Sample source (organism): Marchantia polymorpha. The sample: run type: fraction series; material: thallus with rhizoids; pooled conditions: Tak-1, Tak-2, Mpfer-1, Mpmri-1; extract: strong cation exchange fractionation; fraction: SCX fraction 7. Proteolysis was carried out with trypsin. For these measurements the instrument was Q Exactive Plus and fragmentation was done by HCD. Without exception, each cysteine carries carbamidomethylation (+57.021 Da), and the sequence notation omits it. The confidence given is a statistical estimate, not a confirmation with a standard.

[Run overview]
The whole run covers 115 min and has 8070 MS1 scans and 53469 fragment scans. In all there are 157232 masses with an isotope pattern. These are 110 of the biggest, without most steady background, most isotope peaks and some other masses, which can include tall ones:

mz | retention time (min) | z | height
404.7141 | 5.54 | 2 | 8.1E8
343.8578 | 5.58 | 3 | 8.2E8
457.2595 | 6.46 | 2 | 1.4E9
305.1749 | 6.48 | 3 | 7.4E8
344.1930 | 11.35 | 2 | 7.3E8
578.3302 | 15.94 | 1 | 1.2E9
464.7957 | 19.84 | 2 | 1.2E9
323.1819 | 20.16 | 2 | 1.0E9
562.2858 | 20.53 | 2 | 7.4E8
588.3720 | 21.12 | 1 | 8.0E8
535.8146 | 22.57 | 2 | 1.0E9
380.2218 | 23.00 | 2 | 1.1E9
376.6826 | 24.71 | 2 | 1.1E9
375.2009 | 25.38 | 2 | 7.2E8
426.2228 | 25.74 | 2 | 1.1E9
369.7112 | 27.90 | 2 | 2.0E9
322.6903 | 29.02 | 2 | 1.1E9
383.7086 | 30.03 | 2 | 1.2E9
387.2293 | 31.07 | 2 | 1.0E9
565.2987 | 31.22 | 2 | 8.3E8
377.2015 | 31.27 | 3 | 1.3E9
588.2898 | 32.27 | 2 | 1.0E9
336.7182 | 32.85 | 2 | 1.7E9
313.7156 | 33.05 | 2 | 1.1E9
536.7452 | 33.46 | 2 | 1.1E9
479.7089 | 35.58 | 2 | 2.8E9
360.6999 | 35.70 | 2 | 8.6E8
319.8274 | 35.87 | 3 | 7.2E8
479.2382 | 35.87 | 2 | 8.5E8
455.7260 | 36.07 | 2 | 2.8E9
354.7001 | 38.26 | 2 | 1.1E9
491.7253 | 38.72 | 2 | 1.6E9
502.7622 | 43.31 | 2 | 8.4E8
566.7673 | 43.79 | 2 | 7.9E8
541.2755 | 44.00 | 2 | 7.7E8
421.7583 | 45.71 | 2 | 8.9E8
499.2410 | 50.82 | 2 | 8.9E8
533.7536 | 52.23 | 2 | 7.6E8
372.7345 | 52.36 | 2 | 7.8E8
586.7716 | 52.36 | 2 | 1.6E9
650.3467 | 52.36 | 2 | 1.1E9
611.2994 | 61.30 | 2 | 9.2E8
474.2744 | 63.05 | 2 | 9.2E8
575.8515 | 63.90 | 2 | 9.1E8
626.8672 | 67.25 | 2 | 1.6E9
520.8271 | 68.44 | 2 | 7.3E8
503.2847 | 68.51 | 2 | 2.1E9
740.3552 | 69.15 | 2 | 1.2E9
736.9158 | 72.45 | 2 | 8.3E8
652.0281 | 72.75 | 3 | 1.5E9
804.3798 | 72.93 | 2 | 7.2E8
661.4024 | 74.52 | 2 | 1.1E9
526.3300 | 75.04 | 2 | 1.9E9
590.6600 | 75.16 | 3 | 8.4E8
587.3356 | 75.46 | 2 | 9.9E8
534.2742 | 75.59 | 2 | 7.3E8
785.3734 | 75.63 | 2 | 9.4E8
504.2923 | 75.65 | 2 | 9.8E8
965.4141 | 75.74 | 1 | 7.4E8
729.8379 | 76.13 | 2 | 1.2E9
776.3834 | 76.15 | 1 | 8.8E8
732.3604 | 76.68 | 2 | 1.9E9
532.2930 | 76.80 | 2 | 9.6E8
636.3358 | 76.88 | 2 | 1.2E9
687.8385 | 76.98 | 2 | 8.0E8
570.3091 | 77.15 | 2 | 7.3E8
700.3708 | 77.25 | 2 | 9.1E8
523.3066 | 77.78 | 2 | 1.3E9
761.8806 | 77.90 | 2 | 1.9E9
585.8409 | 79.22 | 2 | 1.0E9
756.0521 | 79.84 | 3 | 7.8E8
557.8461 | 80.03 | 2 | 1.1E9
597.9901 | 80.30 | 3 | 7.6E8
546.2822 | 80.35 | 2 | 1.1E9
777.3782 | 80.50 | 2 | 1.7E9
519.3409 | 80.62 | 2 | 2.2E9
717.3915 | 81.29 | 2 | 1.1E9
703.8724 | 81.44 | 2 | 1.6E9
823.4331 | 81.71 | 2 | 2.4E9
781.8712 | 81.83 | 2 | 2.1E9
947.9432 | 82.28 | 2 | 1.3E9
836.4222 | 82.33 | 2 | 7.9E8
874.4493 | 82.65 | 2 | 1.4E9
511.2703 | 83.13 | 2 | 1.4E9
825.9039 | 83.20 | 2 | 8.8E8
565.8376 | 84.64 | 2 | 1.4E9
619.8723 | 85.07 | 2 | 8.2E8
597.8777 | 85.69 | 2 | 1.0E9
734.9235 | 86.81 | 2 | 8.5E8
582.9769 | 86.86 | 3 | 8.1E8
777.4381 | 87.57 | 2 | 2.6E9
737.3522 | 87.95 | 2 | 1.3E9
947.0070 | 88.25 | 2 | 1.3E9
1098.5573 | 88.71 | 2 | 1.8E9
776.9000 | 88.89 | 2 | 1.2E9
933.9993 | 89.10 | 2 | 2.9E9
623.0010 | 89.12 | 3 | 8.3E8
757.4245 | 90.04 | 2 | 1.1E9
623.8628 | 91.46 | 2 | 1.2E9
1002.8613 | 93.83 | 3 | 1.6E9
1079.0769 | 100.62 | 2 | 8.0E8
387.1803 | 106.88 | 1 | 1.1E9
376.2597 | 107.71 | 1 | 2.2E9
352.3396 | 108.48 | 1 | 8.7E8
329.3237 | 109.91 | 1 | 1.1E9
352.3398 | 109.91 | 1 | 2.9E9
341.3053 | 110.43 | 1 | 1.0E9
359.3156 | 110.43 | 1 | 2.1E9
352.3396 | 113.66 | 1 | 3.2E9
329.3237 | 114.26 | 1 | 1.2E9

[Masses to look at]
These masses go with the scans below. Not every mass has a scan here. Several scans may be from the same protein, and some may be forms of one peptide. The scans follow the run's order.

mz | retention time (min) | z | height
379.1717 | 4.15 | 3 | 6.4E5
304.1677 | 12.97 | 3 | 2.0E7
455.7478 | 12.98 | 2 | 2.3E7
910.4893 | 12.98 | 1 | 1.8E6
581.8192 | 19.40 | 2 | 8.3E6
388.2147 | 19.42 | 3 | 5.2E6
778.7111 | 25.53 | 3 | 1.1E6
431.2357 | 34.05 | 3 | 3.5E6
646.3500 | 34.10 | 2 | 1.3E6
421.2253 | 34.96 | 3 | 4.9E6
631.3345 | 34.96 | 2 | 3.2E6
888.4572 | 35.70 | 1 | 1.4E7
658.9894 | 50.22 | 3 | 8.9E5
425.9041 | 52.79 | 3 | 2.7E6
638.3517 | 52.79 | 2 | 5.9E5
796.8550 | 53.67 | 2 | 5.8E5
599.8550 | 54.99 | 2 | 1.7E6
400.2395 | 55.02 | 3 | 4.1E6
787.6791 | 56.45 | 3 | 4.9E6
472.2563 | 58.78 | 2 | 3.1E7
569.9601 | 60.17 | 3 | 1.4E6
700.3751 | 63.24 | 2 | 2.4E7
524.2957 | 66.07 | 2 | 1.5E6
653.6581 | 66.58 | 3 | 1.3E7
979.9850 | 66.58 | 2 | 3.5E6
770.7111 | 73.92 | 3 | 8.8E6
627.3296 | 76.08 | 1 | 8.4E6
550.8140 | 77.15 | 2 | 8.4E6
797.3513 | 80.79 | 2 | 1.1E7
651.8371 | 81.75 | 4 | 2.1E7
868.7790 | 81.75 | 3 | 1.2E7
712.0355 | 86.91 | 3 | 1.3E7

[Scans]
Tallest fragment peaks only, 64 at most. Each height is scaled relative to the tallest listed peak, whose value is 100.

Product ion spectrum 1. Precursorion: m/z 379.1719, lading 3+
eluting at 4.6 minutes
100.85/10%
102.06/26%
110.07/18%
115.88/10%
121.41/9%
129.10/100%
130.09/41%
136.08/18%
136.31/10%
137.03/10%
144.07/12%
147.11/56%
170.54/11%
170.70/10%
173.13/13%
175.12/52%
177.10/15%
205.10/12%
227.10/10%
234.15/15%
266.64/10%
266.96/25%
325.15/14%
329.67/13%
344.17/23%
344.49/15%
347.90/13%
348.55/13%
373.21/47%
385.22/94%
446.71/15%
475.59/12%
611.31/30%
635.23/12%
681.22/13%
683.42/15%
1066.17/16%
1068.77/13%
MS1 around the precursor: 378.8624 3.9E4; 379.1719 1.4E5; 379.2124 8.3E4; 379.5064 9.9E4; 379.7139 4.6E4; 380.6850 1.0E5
Possible peptides: no confident match

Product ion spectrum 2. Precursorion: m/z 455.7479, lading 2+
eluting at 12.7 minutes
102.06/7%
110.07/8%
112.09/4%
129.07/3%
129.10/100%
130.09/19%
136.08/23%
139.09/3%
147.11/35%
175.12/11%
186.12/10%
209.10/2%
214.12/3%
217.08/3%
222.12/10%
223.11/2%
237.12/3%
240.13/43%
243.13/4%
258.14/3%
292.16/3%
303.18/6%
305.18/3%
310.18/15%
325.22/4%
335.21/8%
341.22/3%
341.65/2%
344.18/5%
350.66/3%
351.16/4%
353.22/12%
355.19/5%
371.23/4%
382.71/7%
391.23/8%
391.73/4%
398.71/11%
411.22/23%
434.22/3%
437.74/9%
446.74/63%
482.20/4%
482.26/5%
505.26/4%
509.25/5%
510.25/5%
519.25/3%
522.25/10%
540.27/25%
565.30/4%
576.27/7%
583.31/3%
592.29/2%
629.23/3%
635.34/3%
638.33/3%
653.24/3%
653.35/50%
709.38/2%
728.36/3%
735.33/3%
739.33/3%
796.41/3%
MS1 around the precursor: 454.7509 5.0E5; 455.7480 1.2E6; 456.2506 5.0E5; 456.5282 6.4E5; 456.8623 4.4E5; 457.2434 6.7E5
Possible peptides:
1. EKIETYK (confidence 98%)
Matched peaks:
m/z 147.11: y1
m/z 310.18: y2
m/z 411.22: y3
m/z 540.27: y4
m/z 653.35: y5
m/z 391.23: y6 2+
m/z 258.14: b2
m/z 371.23: b3
m/z 129.10: y1-H2O
m/z 130.09: y1-NH3
m/z 292.16: y2-H2O
m/z 522.25: y4-H2O
m/z 635.34: y5-H2O
m/z 382.71: y6-NH3 2+
m/z 240.13: b2-H2O
m/z 353.22: b3-H2O
m/z 482.26: b4-H2O
m/z 583.31: b5-H2O
m/z 102.06: a1
m/z 446.74: parent-H2O 2+
m/z 243.13: IE internal
m/z 344.18: IET internal
m/z 136.08: imm. Y
Further peaks fit a co-eluting peptide: HAASDM[Oxidation]YGSEAGR, charge 3, m/z 456.53; its peaks: y1 175.12, b2 209.10, y3 303.18, b5 482.20, y5 519.25, y6 576.27, y7 739.33

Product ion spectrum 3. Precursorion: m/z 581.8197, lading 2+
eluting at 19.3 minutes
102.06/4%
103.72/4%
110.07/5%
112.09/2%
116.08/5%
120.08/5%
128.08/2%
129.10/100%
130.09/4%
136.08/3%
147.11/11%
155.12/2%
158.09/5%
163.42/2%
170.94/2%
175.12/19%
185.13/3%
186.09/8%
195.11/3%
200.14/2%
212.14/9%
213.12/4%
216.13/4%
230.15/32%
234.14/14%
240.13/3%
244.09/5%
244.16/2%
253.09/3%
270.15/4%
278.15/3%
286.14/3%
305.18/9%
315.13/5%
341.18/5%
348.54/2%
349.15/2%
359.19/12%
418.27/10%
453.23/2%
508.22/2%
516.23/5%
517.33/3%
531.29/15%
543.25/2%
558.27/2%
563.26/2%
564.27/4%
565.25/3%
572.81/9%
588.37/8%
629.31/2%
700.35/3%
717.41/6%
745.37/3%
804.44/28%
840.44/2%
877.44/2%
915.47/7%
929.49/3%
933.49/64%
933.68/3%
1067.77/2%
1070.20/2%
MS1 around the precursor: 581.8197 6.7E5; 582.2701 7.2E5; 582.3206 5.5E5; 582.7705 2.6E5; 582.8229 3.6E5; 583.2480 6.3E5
Possible peptides:
1. TKESEAVLASK (confidence 99%)
Matched peaks:
m/z 147.11: y1
m/z 234.14: y2
m/z 305.18: y3
m/z 418.27: y4
m/z 517.33: y5
m/z 588.37: y6
m/z 717.41: y7
m/z 804.44: y8
m/z 933.49: y9
m/z 531.29: y10 2+
m/z 230.15: b2
m/z 359.19: b3
m/z 745.37: b7
m/z 929.49: b9
m/z 129.10: y1-H2O
m/z 130.09: y1-NH3
m/z 216.13: y2-H2O
m/z 915.47: y9-H2O
m/z 212.14: b2-H2O
m/z 213.12: b2-NH3
m/z 341.18: b3-H2O
m/z 840.44: b8-H2O
m/z 572.81: parent-H2O 2+
m/z 185.13: LA internal
m/z 102.06: imm. E

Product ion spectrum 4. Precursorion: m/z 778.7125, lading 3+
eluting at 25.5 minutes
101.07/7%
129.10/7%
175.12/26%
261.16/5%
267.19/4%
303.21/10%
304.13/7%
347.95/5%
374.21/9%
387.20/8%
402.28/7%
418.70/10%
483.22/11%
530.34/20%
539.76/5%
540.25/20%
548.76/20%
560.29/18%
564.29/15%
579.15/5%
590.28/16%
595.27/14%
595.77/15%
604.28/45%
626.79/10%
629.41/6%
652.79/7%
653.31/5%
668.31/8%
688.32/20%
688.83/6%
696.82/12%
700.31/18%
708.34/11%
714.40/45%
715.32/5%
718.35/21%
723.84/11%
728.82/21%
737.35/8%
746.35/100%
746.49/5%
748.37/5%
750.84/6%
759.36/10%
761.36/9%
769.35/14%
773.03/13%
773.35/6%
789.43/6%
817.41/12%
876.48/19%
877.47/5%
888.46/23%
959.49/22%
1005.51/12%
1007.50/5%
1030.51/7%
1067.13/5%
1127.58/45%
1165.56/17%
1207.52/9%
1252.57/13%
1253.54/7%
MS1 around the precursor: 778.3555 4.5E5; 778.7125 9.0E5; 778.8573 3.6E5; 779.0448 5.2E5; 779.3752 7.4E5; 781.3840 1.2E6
Possible peptides:
1. ETRPSHQENQPAAAVQTDAQR (confidence 99%)
Matched peaks:
m/z 175.12: y1
m/z 374.21: y3
m/z 590.28: y5
m/z 718.35: y6
m/z 817.41: y7
m/z 888.46: y8
m/z 959.49: y9
m/z 1030.51: y10
m/z 1127.58: y11
m/z 564.29: y11 2+
m/z 387.20: b3
m/z 708.34: b6
m/z 418.70: b7 2+
m/z 483.22: b8 2+
m/z 540.25: b9 2+
m/z 604.28: b10 2+
m/z 652.79: b11 2+
m/z 688.32: b12 2+
m/z 723.84: b13 2+
m/z 759.36: b14 2+
m/z 595.27: b10-H2O 2+
m/z 595.77: b10-NH3 2+
m/z 715.32: b13-NH3 2+
m/z 750.84: b14-NH3 2+
m/z 773.03: parent-NH3 3+
m/z 101.07: imm. Q

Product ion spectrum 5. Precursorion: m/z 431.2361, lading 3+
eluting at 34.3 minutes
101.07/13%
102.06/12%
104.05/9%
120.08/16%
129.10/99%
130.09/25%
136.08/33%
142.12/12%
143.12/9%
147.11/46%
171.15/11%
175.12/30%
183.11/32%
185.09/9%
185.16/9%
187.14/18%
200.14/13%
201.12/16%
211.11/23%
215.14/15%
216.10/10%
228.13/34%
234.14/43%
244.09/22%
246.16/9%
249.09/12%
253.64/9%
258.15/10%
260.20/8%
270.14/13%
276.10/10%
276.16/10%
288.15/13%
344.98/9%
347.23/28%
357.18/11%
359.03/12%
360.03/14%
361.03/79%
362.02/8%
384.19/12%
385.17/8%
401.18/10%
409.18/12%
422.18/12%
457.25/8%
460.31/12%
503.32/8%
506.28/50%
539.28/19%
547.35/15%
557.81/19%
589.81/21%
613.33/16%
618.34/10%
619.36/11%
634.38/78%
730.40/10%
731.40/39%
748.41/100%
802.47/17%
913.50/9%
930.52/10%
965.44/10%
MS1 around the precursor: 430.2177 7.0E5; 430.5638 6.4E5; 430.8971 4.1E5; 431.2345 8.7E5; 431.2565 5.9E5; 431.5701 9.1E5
Possible peptides:
1. LTM[Oxidation]QALDKVEK (confidence 99%)
Matched peaks:
m/z 147.11: y1
m/z 276.16: y2
m/z 503.32: y4
m/z 618.34: y5
m/z 802.47: y7
m/z 930.52: y8
m/z 539.28: y9 2+
m/z 589.81: y10 2+
m/z 215.14: b2
m/z 129.10: y1-H2O
m/z 130.09: y1-NH3
m/z 258.15: y2-H2O
m/z 913.50: y8-NH3
m/z 457.25: y8-NH3 2+
m/z 557.81: y10-CH4SO 2+
m/z 187.14: a2
m/z 101.07: imm. Q
m/z 102.06: imm. E
m/z 104.05: imm. M

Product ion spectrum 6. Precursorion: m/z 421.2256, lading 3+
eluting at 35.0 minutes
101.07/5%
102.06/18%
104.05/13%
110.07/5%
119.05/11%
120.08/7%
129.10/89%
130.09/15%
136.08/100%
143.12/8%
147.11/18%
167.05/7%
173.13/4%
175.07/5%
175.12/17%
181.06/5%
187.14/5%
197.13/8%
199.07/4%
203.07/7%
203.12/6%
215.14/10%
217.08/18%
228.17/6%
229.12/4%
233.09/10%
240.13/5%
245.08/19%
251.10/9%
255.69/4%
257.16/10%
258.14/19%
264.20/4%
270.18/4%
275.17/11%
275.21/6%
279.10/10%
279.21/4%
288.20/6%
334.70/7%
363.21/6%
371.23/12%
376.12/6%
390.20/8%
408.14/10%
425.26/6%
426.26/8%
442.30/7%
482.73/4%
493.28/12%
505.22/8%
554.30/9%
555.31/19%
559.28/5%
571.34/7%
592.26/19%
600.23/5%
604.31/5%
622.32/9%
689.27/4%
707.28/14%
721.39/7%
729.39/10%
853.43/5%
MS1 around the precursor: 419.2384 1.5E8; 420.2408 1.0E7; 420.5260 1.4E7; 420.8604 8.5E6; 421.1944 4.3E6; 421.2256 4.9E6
Possible peptides:
1. VKITLDSDDQK (confidence 99%)
Matched peaks:
m/z 147.11: y1
m/z 275.17: y2
m/z 390.20: y3
m/z 505.22: y4
m/z 592.26: y5
m/z 707.28: y6
m/z 228.17: b2
m/z 442.30: b4
m/z 129.10: y1-H2O
m/z 130.09: y1-NH3
m/z 257.16: y2-H2O
m/z 258.14: y2-NH3
m/z 689.27: y6-H2O
m/z 101.07: imm. Q
Further peaks fit a co-eluting peptide: YDEMVESMKK, charge 3, m/z 420.53; its peaks: y2 275.21, b2 279.10, b3 408.14, y4 493.28, y5 622.32, y6 721.39

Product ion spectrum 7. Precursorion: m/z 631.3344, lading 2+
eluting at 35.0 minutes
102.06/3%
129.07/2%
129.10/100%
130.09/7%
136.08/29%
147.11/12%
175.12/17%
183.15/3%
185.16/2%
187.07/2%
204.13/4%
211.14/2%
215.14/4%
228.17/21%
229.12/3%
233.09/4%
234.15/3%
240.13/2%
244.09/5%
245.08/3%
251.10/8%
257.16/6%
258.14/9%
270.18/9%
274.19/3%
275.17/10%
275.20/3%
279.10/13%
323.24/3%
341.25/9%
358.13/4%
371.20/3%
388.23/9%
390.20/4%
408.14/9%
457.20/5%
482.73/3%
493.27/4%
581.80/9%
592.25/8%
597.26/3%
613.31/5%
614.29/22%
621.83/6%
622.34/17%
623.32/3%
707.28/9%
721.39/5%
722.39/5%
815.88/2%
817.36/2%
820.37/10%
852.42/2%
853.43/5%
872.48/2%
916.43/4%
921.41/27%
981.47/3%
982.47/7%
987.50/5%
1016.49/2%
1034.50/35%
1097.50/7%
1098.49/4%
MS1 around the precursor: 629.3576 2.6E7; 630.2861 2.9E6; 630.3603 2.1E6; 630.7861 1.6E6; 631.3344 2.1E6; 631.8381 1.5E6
The same neutral mass as scan 6, in a different charge state and at about the same time. Recurring here: scan 6's b2, y1, y2, y3, y5 and y6.
Possible peptides:
1. VKITLDSDDQK (confidence 99%)
Matched peaks:
m/z 147.11: y1
m/z 275.17: y2
m/z 390.20: y3
m/z 592.25: y5
m/z 707.28: y6
m/z 820.37: y7
m/z 921.41: y8
m/z 1034.50: y9
m/z 581.80: y10 2+
m/z 228.17: b2
m/z 341.25: b3
m/z 987.50: b9
m/z 129.10: y1-H2O
m/z 130.09: y1-NH3
m/z 257.16: y2-H2O
m/z 258.14: y2-NH3
m/z 1016.49: y9-H2O
m/z 211.14: b2-NH3
m/z 323.24: b3-H2O

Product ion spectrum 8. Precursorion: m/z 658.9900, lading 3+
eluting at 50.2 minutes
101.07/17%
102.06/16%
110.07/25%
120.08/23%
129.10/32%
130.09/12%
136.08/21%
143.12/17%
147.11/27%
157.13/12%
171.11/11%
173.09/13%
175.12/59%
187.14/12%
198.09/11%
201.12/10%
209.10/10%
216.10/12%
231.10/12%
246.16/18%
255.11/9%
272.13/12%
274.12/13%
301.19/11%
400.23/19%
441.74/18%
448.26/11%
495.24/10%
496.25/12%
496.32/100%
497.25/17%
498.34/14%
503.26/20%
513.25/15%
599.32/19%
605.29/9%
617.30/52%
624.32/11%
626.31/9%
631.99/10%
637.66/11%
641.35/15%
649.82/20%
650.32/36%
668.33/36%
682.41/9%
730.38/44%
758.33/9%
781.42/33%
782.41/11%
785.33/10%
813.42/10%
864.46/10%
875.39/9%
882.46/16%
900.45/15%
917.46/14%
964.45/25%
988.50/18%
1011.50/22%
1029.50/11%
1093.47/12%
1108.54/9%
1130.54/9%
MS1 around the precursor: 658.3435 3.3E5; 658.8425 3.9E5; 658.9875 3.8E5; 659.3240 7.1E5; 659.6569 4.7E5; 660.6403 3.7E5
Possible peptides:
1. DRPPTTLTESM[Oxidation]LNEQAR (confidence 99%)
Matched peaks:
m/z 175.12: y1
m/z 246.16: y2
m/z 503.26: y4
m/z 617.30: y5
m/z 730.38: y6
m/z 964.45: y8
m/z 272.13: b2
m/z 668.33: b6
m/z 781.42: b7
m/z 882.46: b8
m/z 441.74: b8 2+
m/z 1011.50: b9
m/z 813.42: y7-CH4SO
m/z 900.45: y8-CH4SO
m/z 1029.50: y9-CH4SO
m/z 1130.54: y10-CH4SO
m/z 255.11: b2-NH3
m/z 650.32: b6-H2O
m/z 864.46: b8-H2O
m/z 497.25: b9-H2O 2+
m/z 637.66: parent-CH4SO 3+
m/z 101.07: imm. Q
m/z 102.06: imm. E

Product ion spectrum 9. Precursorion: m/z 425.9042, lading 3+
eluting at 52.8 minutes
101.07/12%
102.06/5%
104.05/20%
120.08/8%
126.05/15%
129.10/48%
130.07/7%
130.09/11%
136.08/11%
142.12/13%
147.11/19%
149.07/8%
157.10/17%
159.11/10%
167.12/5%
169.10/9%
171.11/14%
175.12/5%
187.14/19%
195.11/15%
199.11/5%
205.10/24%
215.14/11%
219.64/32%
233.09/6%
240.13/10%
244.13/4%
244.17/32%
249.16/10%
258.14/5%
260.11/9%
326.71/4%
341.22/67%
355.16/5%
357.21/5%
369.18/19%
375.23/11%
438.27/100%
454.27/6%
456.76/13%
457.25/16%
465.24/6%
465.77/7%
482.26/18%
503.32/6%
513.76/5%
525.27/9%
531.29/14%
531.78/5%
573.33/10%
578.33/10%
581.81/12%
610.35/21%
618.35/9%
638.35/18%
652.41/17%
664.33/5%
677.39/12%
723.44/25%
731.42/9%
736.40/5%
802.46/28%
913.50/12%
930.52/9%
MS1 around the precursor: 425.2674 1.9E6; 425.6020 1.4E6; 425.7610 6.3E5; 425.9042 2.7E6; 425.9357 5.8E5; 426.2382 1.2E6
Compared with scan 5, this peptide measures about 16.00 Da lighter. The peaks in common include scan 5's b2, y1, y4, y5, y7 and y8. Moved by the same mass, divided by the ion's charge: that scan's y9 2+ to 531.29, y10 2+ to 581.81.
Possible peptides:
1. LTMQALDKVEK (confidence 99%)
Matched peaks:
m/z 147.11: y1
m/z 503.32: y4
m/z 618.35: y5
m/z 731.42: y6
m/z 802.46: y7
m/z 930.52: y8
m/z 465.77: y8 2+
m/z 531.29: y9 2+
m/z 581.81: y10 2+
m/z 215.14: b2
m/z 129.10: y1-H2O
m/z 130.09: y1-NH3
m/z 258.14: y2-H2O
m/z 357.21: y3-H2O
m/z 913.50: y8-NH3
m/z 456.76: y8-H2O 2+
m/z 457.25: y8-NH3 2+
m/z 187.14: a2
m/z 638.35: parent 2+
m/z 101.07: imm. Q
m/z 102.06: imm. E
m/z 104.05: imm. M
Further peaks fit a co-eluting peptide: IKPAAELIPPPK, charge 3, m/z 425.27; its peaks: y2 244.17, y3 341.22, y4 438.27, b6 610.35, b7 723.44

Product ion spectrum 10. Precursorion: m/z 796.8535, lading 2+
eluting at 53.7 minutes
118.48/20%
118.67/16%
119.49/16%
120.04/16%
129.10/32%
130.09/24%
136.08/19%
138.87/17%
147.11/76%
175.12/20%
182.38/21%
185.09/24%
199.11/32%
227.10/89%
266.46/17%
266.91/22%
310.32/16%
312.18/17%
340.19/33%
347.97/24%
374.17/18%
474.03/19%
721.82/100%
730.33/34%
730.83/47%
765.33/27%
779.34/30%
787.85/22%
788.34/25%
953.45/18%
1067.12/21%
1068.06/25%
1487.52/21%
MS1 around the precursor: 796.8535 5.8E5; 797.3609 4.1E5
Possible peptides: none found

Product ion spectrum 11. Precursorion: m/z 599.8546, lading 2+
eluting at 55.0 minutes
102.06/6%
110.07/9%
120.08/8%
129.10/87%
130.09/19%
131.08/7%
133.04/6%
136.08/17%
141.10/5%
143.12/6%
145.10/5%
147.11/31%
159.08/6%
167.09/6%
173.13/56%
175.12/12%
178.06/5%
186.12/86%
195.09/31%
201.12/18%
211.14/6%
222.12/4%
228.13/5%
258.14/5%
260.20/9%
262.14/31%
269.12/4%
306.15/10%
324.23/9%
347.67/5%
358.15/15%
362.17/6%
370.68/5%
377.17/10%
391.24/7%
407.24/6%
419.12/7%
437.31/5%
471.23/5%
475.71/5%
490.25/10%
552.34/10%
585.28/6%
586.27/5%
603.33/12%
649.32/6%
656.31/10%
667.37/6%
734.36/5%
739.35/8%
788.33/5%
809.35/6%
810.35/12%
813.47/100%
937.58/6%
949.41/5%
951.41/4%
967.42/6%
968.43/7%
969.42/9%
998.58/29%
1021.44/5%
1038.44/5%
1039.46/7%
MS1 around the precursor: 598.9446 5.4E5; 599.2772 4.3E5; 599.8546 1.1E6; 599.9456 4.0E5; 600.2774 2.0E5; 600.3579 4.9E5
Possible peptides:
1. SLGKPLLLDDK (confidence 99%)
Matched peaks:
m/z 147.11: y1
m/z 262.14: y2
m/z 377.17: y3
m/z 490.25: y4
m/z 603.33: y5
m/z 813.47: y7
m/z 407.24: y7 2+
m/z 998.58: y9
m/z 201.12: b2
m/z 258.14: b3
m/z 129.10: y1-H2O
m/z 130.09: y1-NH3
m/z 173.13: a2
m/z 324.23: PLL internal
m/z 437.31: PLLL internal
m/z 552.34: PLLLD internal
m/z 667.37: PLLLDD internal
Further peaks fit a co-eluting peptide: GHYLNATAGTCEEMLK, charge 3, m/z 598.94; its peaks: b2 195.09, y2 260.20, b3 358.15, y3 391.24, b4 471.23, b5 585.28, y5 649.32, b6 656.31, y6 809.35, y8 967.42

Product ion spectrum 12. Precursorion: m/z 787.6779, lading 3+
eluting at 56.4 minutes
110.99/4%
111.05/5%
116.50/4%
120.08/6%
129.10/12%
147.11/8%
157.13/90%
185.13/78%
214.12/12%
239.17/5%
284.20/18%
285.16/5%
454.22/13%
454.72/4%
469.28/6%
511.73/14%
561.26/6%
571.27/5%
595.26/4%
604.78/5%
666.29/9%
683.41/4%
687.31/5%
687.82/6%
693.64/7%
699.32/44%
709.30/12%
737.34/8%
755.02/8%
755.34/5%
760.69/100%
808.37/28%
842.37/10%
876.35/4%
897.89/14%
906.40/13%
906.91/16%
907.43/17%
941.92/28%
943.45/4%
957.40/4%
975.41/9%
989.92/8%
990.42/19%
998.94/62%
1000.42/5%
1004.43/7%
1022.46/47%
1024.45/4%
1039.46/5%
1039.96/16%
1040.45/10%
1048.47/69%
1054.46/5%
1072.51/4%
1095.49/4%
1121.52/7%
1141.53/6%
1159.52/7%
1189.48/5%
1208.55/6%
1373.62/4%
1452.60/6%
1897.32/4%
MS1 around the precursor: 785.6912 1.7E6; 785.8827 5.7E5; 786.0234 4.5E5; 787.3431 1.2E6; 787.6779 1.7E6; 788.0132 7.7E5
Possible peptides: unassigned

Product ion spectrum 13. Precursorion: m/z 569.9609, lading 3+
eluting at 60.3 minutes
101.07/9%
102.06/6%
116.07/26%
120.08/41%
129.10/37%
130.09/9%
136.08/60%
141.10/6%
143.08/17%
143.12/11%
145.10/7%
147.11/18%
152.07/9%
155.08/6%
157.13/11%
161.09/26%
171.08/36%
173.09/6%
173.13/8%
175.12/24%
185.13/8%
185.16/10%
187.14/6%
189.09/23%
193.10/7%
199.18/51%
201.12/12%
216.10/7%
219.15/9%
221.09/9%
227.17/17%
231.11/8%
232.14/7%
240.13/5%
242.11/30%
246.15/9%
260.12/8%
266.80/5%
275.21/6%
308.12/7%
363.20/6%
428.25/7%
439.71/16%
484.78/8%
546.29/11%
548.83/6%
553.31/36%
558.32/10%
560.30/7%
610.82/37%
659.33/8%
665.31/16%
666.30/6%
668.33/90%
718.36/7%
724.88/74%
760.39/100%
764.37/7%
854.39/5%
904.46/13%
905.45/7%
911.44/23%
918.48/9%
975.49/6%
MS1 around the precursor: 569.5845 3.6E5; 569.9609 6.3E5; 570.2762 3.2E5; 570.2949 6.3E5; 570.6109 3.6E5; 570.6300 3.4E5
Possible peptides:
1. STALDDSYASVGPIRR (confidence 90%)
Matched peaks:
m/z 175.12: y1
m/z 553.31: y10 2+
m/z 610.82: y11 2+
m/z 668.33: y12 2+
m/z 724.88: y13 2+
m/z 760.39: y14 2+
m/z 189.09: b2
m/z 260.12: b3
m/z 659.33: y12-H2O 2+
m/z 171.08: b2-H2O
m/z 242.11: b3-H2O
m/z 161.09: a2
m/z 145.10: TA-CO internal
m/z 155.08: GP internal
m/z 157.13: AL-CO internal
m/z 173.09: TA internal
m/z 185.13: AL internal
m/z 136.08: imm. Y

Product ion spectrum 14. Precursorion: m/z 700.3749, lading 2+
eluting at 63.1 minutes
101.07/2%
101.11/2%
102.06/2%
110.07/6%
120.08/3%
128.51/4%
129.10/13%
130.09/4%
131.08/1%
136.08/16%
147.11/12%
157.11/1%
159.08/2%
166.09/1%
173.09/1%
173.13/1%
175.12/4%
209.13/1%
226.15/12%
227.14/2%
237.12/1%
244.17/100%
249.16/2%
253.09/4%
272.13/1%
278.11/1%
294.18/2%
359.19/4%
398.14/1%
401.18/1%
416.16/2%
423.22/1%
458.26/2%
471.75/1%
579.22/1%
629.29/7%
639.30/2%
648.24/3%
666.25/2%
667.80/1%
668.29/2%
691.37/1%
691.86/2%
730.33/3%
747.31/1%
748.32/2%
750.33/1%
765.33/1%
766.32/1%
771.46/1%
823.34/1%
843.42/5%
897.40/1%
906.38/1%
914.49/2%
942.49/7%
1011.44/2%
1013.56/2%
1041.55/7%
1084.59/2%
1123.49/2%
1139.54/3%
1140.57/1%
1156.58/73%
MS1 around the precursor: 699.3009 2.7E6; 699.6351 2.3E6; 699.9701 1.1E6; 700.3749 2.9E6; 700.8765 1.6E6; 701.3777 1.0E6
Possible peptides:
1. RDELDTLVVDPK (confidence 99%)
Matched peaks:
m/z 147.11: y1
m/z 244.17: y2
m/z 359.19: y3
m/z 458.26: y4
m/z 771.46: y7
m/z 272.13: b2
m/z 401.18: b3
m/z 629.29: b5
m/z 730.33: b6
m/z 843.42: b7
m/z 942.49: b8
m/z 471.75: b8 2+
m/z 1041.55: b9
m/z 1156.58: b10
m/z 129.10: y1-H2O
m/z 130.09: y1-NH3
m/z 226.15: y2-H2O
m/z 227.14: y2-NH3
m/z 914.49: a8
m/z 1013.56: a9
m/z 691.37: parent-H2O 2+
m/z 691.86: parent-NH3 2+
m/z 101.11: imm. K
m/z 102.06: imm. E
Further peaks fit a co-eluting peptide: HDYYSVGTYNEQTDEFK, charge 3, m/z 699.30; its peaks: b2 253.09, y2 294.18, b3 416.16, y3 423.22, b4 579.22, y5 639.30, b5 666.25

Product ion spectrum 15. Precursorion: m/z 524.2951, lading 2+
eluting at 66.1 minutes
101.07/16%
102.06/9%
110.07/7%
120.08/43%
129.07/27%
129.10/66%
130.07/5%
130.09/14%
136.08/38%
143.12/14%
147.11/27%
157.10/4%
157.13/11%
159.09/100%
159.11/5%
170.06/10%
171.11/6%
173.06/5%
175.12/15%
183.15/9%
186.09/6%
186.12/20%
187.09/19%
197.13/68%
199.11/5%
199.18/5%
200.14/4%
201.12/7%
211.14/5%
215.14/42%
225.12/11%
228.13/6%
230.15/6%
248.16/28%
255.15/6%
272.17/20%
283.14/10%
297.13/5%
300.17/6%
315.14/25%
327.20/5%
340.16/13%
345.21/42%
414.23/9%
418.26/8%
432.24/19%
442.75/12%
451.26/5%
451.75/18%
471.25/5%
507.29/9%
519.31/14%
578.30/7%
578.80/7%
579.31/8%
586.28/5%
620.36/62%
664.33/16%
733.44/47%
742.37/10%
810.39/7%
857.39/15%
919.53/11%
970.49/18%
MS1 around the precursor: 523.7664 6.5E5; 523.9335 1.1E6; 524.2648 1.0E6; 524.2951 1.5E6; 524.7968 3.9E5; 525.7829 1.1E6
Possible peptides:
1. GAWLTTGITK (confidence 99%)
Matched peaks:
m/z 147.11: y1
m/z 248.16: y2
m/z 418.26: y4
m/z 519.31: y5
m/z 620.36: y6
m/z 733.44: y7
m/z 919.53: y8
m/z 129.07: b2
m/z 315.14: b3
m/z 129.10: y1-H2O
m/z 130.09: y1-NH3
m/z 230.15: y2-H2O
m/z 451.26: y8-H2O 2+
m/z 451.75: y8-NH3 2+
m/z 297.13: b3-H2O
m/z 101.07: a2
m/z 159.09: imm. W
Further peaks fit a co-eluting peptide: EIGDGKIDYFSPTK, charge 3, m/z 523.93; its peaks: y3 345.21, y4 432.24, y5 579.31, y6 742.37, y8 970.49

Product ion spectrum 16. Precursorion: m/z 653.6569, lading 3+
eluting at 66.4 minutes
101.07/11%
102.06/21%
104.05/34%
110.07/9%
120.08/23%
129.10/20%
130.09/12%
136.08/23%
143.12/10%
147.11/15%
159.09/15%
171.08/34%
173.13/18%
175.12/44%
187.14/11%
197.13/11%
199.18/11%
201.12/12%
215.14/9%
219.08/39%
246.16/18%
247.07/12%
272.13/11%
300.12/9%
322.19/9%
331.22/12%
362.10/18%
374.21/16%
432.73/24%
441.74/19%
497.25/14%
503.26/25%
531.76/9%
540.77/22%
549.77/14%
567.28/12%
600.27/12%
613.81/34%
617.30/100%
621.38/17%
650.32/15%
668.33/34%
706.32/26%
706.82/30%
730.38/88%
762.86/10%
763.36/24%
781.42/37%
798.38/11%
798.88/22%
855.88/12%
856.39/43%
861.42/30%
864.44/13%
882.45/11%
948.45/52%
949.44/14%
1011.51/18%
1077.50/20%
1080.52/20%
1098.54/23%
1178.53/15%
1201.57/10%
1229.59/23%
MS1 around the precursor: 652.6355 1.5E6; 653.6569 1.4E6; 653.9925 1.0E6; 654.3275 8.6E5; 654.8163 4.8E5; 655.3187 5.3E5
Against scan 8, the neutral mass is about 16.00 Da lighter. Shared peaks include that scan's b7, b8 2+, b9, y1, y2, y4, y5 and y6. Shifted by that mass: that scan's y8 to 948.45.
Possible peptides:
1. DRPPTTLTESMLNEQAR (confidence 99%)
Matched peaks:
m/z 175.12: y1
m/z 246.16: y2
m/z 374.21: y3
m/z 503.26: y4
m/z 617.30: y5
m/z 730.38: y6
m/z 861.42: y7
m/z 948.45: y8
m/z 1077.50: y9
m/z 1178.53: y10
m/z 272.13: b2
m/z 567.28: b5
m/z 668.33: b6
m/z 781.42: b7
m/z 441.74: b8 2+
m/z 1011.51: b9
m/z 1098.54: b10
m/z 549.77: b10 2+
m/z 1229.59: b11
m/z 600.27: y5-NH3
m/z 650.32: b6-H2O
m/z 864.44: b8-H2O
m/z 432.73: b8-H2O 2+
m/z 497.25: b9-H2O 2+
m/z 1080.52: b10-H2O
m/z 540.77: b10-H2O 2+
m/z 187.14: TL-CO internal
m/z 197.13: TL-H2O internal
m/z 215.14: TL internal
m/z 219.08: SM internal
m/z 101.07: imm. Q
m/z 102.06: imm. E
m/z 104.05: imm. M

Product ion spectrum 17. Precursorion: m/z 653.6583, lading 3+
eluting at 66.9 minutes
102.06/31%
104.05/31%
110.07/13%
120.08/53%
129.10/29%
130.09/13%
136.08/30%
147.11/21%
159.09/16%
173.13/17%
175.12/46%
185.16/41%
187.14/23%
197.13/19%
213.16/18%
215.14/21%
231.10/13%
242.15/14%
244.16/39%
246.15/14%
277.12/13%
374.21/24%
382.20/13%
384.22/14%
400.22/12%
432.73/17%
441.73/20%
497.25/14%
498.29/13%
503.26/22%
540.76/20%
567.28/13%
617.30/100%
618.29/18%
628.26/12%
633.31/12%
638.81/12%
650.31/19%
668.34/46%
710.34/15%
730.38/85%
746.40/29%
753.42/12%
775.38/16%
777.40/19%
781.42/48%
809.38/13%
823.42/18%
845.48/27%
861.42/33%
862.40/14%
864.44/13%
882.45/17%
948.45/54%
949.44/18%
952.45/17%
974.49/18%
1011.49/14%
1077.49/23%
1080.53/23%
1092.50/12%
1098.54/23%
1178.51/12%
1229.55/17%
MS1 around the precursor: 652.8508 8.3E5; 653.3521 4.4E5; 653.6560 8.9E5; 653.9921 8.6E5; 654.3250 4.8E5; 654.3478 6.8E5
Same precursor as scan 16. Recurring here: scan 16's y2, y3, y4, y5, y6, y7, y8 and y9.
Possible peptides:
1. DRPPTTLTESMLNEQAR (confidence 99%)
Matched peaks:
m/z 175.12: y1
m/z 246.15: y2
m/z 374.21: y3
m/z 503.26: y4
m/z 617.30: y5
m/z 730.38: y6
m/z 861.42: y7
m/z 948.45: y8
m/z 1077.49: y9
m/z 567.28: b5
m/z 668.34: b6
m/z 781.42: b7
m/z 441.73: b8 2+
m/z 1011.49: b9
m/z 1098.54: b10
m/z 650.31: b6-H2O
m/z 382.20: b7-H2O 2+
m/z 864.44: b8-H2O
m/z 432.73: b8-H2O 2+
m/z 497.25: b9-H2O 2+
m/z 1080.53: b10-H2O
m/z 540.76: b10-H2O 2+
m/z 187.14: TL-CO internal
m/z 197.13: TL-H2O internal
m/z 215.14: TL internal
m/z 231.10: TE internal
m/z 102.06: imm. E
m/z 104.05: imm. M

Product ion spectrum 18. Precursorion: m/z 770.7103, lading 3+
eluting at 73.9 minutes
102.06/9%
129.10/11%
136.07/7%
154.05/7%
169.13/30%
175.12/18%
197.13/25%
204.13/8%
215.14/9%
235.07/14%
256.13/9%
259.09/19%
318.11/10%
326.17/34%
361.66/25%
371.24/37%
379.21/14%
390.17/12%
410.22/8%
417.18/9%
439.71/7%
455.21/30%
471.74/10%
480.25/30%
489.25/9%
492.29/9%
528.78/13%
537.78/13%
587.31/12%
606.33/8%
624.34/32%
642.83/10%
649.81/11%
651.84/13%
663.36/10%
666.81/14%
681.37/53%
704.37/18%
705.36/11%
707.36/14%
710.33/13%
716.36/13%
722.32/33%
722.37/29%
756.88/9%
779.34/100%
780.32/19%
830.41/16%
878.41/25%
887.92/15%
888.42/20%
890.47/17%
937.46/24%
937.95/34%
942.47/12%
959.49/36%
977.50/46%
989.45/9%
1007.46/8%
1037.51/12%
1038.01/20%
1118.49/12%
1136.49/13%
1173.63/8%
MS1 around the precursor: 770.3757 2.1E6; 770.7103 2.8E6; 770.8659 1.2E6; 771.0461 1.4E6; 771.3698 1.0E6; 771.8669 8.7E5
Possible peptides:
1. SM[Oxidation]TVVDFTLPSGDSREPGPSGR selected as M+2 (confidence 90%)
Matched peaks:
m/z 175.12: y1
m/z 942.47: y9
m/z 471.74: y9 2+
m/z 649.81: y13 2+
m/z 756.88: y15 2+
m/z 830.41: y16 2+
m/z 887.92: y17 2+
m/z 937.46: y18 2+
m/z 1037.51: y20 2+
m/z 235.07: b2
m/z 318.11: b3-H2O
m/z 417.18: b4-H2O
m/z 102.06: imm. E
m/z 888.42: y17 2+ isotope
m/z 937.95: y18 2+ isotope
m/z 1038.01: y20 2+ isotope

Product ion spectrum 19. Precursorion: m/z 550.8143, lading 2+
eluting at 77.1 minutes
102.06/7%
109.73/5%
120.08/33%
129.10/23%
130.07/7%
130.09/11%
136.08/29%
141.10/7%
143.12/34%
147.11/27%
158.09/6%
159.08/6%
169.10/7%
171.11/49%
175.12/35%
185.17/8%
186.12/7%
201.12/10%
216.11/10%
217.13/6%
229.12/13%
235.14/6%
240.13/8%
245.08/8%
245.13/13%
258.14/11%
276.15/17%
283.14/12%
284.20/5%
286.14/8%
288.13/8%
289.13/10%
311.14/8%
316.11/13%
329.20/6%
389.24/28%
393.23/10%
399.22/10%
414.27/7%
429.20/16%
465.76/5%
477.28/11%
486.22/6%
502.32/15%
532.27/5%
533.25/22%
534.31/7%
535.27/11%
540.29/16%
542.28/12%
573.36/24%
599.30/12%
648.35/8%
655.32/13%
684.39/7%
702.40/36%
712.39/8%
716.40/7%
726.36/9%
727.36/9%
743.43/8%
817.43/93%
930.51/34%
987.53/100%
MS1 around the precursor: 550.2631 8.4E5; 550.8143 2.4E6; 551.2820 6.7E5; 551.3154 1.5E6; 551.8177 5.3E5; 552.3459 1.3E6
Possible peptides:
1. LGLDEALLEK (confidence 99%)
Matched peaks:
m/z 147.11: y1
m/z 276.15: y2
m/z 389.24: y3
m/z 502.32: y4
m/z 573.36: y5
m/z 702.40: y6
m/z 817.43: y7
m/z 930.51: y8
m/z 465.76: y8 2+
m/z 987.53: y9
m/z 171.11: b2
m/z 284.20: b3
m/z 399.22: b4
m/z 599.30: b6
m/z 712.39: b7
m/z 129.10: y1-H2O
m/z 130.09: y1-NH3
m/z 258.14: y2-H2O
m/z 684.39: y6-H2O
m/z 143.12: a2
m/z 201.12: LD-CO internal
m/z 229.12: LD internal
m/z 286.14: GLD internal
m/z 316.11: DEA internal
m/z 429.20: LDEA internal
m/z 102.06: imm. E
Further peaks fit a co-eluting peptide: EDGKIDYTADFFAR, charge 3, m/z 549.93; its peaks: y1 175.12, b2 245.08, y3 393.23, y4 540.29, y5 655.32, y6 726.36

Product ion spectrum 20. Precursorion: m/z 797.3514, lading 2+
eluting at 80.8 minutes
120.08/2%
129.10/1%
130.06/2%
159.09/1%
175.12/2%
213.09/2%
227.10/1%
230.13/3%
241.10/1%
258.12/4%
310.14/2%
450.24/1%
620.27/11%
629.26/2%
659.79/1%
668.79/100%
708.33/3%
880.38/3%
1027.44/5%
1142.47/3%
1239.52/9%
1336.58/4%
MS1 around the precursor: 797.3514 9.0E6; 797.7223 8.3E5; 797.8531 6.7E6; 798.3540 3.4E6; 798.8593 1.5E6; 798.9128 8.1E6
Possible peptides:
1. WAPPDFGDEEQFR (confidence 99%)
Matched peaks:
m/z 175.12: y1
m/z 450.24: y3
m/z 708.33: y5
m/z 880.38: y7
m/z 1027.44: y8
m/z 1142.47: y9
m/z 1239.52: y10
m/z 620.27: y10 2+
m/z 1336.58: y11
m/z 668.79: y11 2+
m/z 258.12: b2
m/z 659.79: y11-H2O 2+
m/z 230.13: a2
m/z 213.09: PD internal
m/z 310.14: PPD internal
m/z 629.26: PPDFGD internal
m/z 120.08: imm. F
m/z 159.09: imm. W

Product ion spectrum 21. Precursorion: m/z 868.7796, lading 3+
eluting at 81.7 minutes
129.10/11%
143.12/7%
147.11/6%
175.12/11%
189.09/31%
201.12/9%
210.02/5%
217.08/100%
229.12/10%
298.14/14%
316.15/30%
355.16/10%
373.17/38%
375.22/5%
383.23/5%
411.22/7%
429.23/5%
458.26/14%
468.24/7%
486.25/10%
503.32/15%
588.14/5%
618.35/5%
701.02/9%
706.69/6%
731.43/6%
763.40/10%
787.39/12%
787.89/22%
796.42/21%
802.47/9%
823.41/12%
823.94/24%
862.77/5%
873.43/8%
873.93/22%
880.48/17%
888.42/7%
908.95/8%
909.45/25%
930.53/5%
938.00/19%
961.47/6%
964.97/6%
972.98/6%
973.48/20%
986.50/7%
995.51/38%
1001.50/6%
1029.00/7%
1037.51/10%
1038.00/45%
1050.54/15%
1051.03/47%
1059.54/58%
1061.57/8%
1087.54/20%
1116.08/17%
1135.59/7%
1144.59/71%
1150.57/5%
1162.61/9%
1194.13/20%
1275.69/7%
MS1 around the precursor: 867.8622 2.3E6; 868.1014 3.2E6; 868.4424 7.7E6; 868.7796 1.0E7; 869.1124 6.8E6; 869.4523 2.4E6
Possible peptides:
1. SEVGIQDDLGADKLTMQALDKVEK selected as M+1 (confidence 99%)
Matched peaks:
m/z 147.11: y1
m/z 375.22: y3
m/z 503.32: y4
m/z 618.35: y5
m/z 731.43: y6
m/z 802.47: y7
m/z 930.53: y8
m/z 1061.57: y9
m/z 1162.61: y10
m/z 1275.69: y11
m/z 823.94: y15 2+
m/z 880.48: y16 2+
m/z 938.00: y17 2+
m/z 995.51: y18 2+
m/z 1059.54: y19 2+
m/z 1116.08: y20 2+
m/z 1144.59: y21 2+
m/z 763.40: y21 3+
m/z 1194.13: y22 2+
m/z 796.42: y22 3+
m/z 217.08: b2
m/z 316.15: b3
m/z 373.17: b4
m/z 486.25: b5
m/z 129.10: y1-H2O
m/z 986.50: y18-H2O 2+
m/z 1050.54: y19-H2O 2+
m/z 1135.59: y21-H2O 2+
m/z 298.14: b3-H2O
m/z 355.16: b4-H2O
m/z 468.24: b5-H2O
m/z 189.09: a2
m/z 458.26: a5
m/z 862.77: parent-NH3 3+
m/z 201.12: EV-CO internal
m/z 229.12: EV internal

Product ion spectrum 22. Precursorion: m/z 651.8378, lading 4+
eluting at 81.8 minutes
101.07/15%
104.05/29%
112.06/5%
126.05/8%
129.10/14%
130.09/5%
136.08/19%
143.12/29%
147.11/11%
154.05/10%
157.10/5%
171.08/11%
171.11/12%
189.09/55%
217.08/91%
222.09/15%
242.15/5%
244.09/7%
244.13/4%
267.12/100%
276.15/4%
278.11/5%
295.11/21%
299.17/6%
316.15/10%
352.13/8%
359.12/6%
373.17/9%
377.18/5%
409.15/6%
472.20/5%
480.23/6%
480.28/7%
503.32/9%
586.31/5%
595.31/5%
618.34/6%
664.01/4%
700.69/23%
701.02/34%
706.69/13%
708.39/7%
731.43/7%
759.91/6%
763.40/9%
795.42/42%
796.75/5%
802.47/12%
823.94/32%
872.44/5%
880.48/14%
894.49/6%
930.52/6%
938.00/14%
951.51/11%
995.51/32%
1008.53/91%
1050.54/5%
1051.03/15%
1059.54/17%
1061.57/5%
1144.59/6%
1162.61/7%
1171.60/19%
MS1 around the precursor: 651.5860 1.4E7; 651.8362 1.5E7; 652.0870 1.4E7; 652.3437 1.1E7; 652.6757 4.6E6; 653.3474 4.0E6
Possible peptides:
1. SEVGIQDDLGADKLTMQALDKVEK selected as M+1 (confidence 99%)
Matched peaks:
m/z 147.11: y1
m/z 276.15: y2
m/z 503.32: y4
m/z 618.34: y5
m/z 731.43: y6
m/z 802.47: y7
m/z 930.52: y8
m/z 1061.57: y9
m/z 1162.61: y10
m/z 759.91: y13 2+
m/z 795.42: y14 2+
m/z 823.94: y15 2+
m/z 880.48: y16 2+
m/z 938.00: y17 2+
m/z 995.51: y18 2+
m/z 664.01: y18 3+
m/z 1059.54: y19 2+
m/z 706.69: y19 3+
m/z 1144.59: y21 2+
m/z 763.40: y21 3+
m/z 217.08: b2
m/z 316.15: b3
m/z 373.17: b4
m/z 129.10: y1-H2O
m/z 130.09: y1-NH3
m/z 1050.54: y19-H2O 2+
m/z 189.09: a2
m/z 143.12: GI-CO internal
m/z 157.10: VG internal
m/z 171.11: GI internal
m/z 242.15: IQ internal
m/z 244.09: QD internal
m/z 244.13: DK internal
m/z 299.17: GIQ internal
m/z 359.12: QDD internal
m/z 472.20: IQDD internal
m/z 101.07: imm. Q
m/z 104.05: imm. M

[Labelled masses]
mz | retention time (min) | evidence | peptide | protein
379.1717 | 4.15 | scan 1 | no label | -
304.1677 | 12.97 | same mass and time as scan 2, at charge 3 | EKIETYK | Uncharacterized protein (A0A176WFC4)
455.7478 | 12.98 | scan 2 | EKIETYK | Uncharacterized protein (A0A176WFC4)
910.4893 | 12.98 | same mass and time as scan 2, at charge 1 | EKIETYK | Uncharacterized protein (A0A176WFC4)
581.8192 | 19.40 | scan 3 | TKESEAVLASK | Nuclear pore complex protein NUP1 (A0AAF6AXW0)
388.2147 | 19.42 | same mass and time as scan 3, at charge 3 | TKESEAVLASK | Nuclear pore complex protein NUP1 (A0AAF6AXW0)
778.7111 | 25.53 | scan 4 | ETRPSHQENQPAAAVQTDAQR | Nuclear pore complex protein NUP1 (A0AAF6AXW0)
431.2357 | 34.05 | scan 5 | LTM[Oxidation]QALDKVEK | Uncharacterized protein (A0A176WFC4)
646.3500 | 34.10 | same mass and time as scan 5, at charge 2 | LTM[Oxidation]QALDKVEK | Uncharacterized protein (A0A176WFC4)
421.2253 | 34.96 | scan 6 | VKITLDSDDQK | Uncharacterized protein (A0A176WFC4)
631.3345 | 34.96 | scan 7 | VKITLDSDDQK | Uncharacterized protein (A0A176WFC4)
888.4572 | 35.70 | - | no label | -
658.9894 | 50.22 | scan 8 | DRPPTTLTESM[Oxidation]LNEQAR | Nuclear pore complex protein NUP1 (A0AAF6AXW0)
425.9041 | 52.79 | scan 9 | LTMQALDKVEK | Uncharacterized protein (A0A176WFC4)
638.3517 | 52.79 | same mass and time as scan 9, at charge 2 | LTMQALDKVEK | Uncharacterized protein (A0A176WFC4)
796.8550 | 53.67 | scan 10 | no label | -
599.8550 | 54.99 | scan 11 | SLGKPLLLDDK | Uncharacterized protein (A0A176WFC4)
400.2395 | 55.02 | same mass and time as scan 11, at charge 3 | SLGKPLLLDDK | Uncharacterized protein (A0A176WFC4)
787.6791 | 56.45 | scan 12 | no label | -
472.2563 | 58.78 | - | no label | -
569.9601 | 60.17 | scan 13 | STALDDSYASVGPIRR | Nuclear pore complex protein NUP1 (A0AAF6AXW0)
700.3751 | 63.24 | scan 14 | RDELDTLVVDPK | Uncharacterized protein (A0A176WFC4)
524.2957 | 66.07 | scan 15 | GAWLTTGITK | Nuclear pore complex protein NUP1 (A0AAF6AXW0)
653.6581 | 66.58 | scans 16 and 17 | DRPPTTLTESMLNEQAR | Nuclear pore complex protein NUP1 (A0AAF6AXW0)
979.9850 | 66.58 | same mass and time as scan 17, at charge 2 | DRPPTTLTESMLNEQAR | Nuclear pore complex protein NUP1 (A0AAF6AXW0)
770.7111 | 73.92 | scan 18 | SM[Oxidation]TVVDFTLPSGDSREPGPSGR selected as M+2 | Nuclear pore complex protein NUP1 (A0AAF6AXW0)
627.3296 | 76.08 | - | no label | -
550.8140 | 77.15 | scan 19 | LGLDEALLEK | Uncharacterized protein (A0A176WFC4)
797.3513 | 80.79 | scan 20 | WAPPDFGDEEQFR | Nuclear pore complex protein NUP1 (A0AAF6AXW0)
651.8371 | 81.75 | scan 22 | SEVGIQDDLGADKLTMQALDKVEK selected as M+1 | Uncharacterized protein (A0A176WFC4)
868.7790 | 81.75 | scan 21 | SEVGIQDDLGADKLTMQALDKVEK selected as M+1 | Uncharacterized protein (A0A176WFC4)
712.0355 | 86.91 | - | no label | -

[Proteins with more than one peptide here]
- Scans 2, 5, 6, 7, 9, 11, 14, 19, 21 and 22: 7 peptides of Uncharacterized protein (AXG93_2018s1420, A0A176WFC4). These scans cover residues 58-68, 119-153, 170-179, 202-208 and 210-221 of its 229 residues.
- Scans 3, 4, 8, 13, 15, 16, 17, 18 and 20: 7 peptides of Nuclear pore complex protein NUP1 (Mp_3g05990, A0AAF6AXW0). These scans cover residues 109-118, 235-255, 351-363, 428-443, 548-564, 566-587 and 651-661 of its 1419 residues.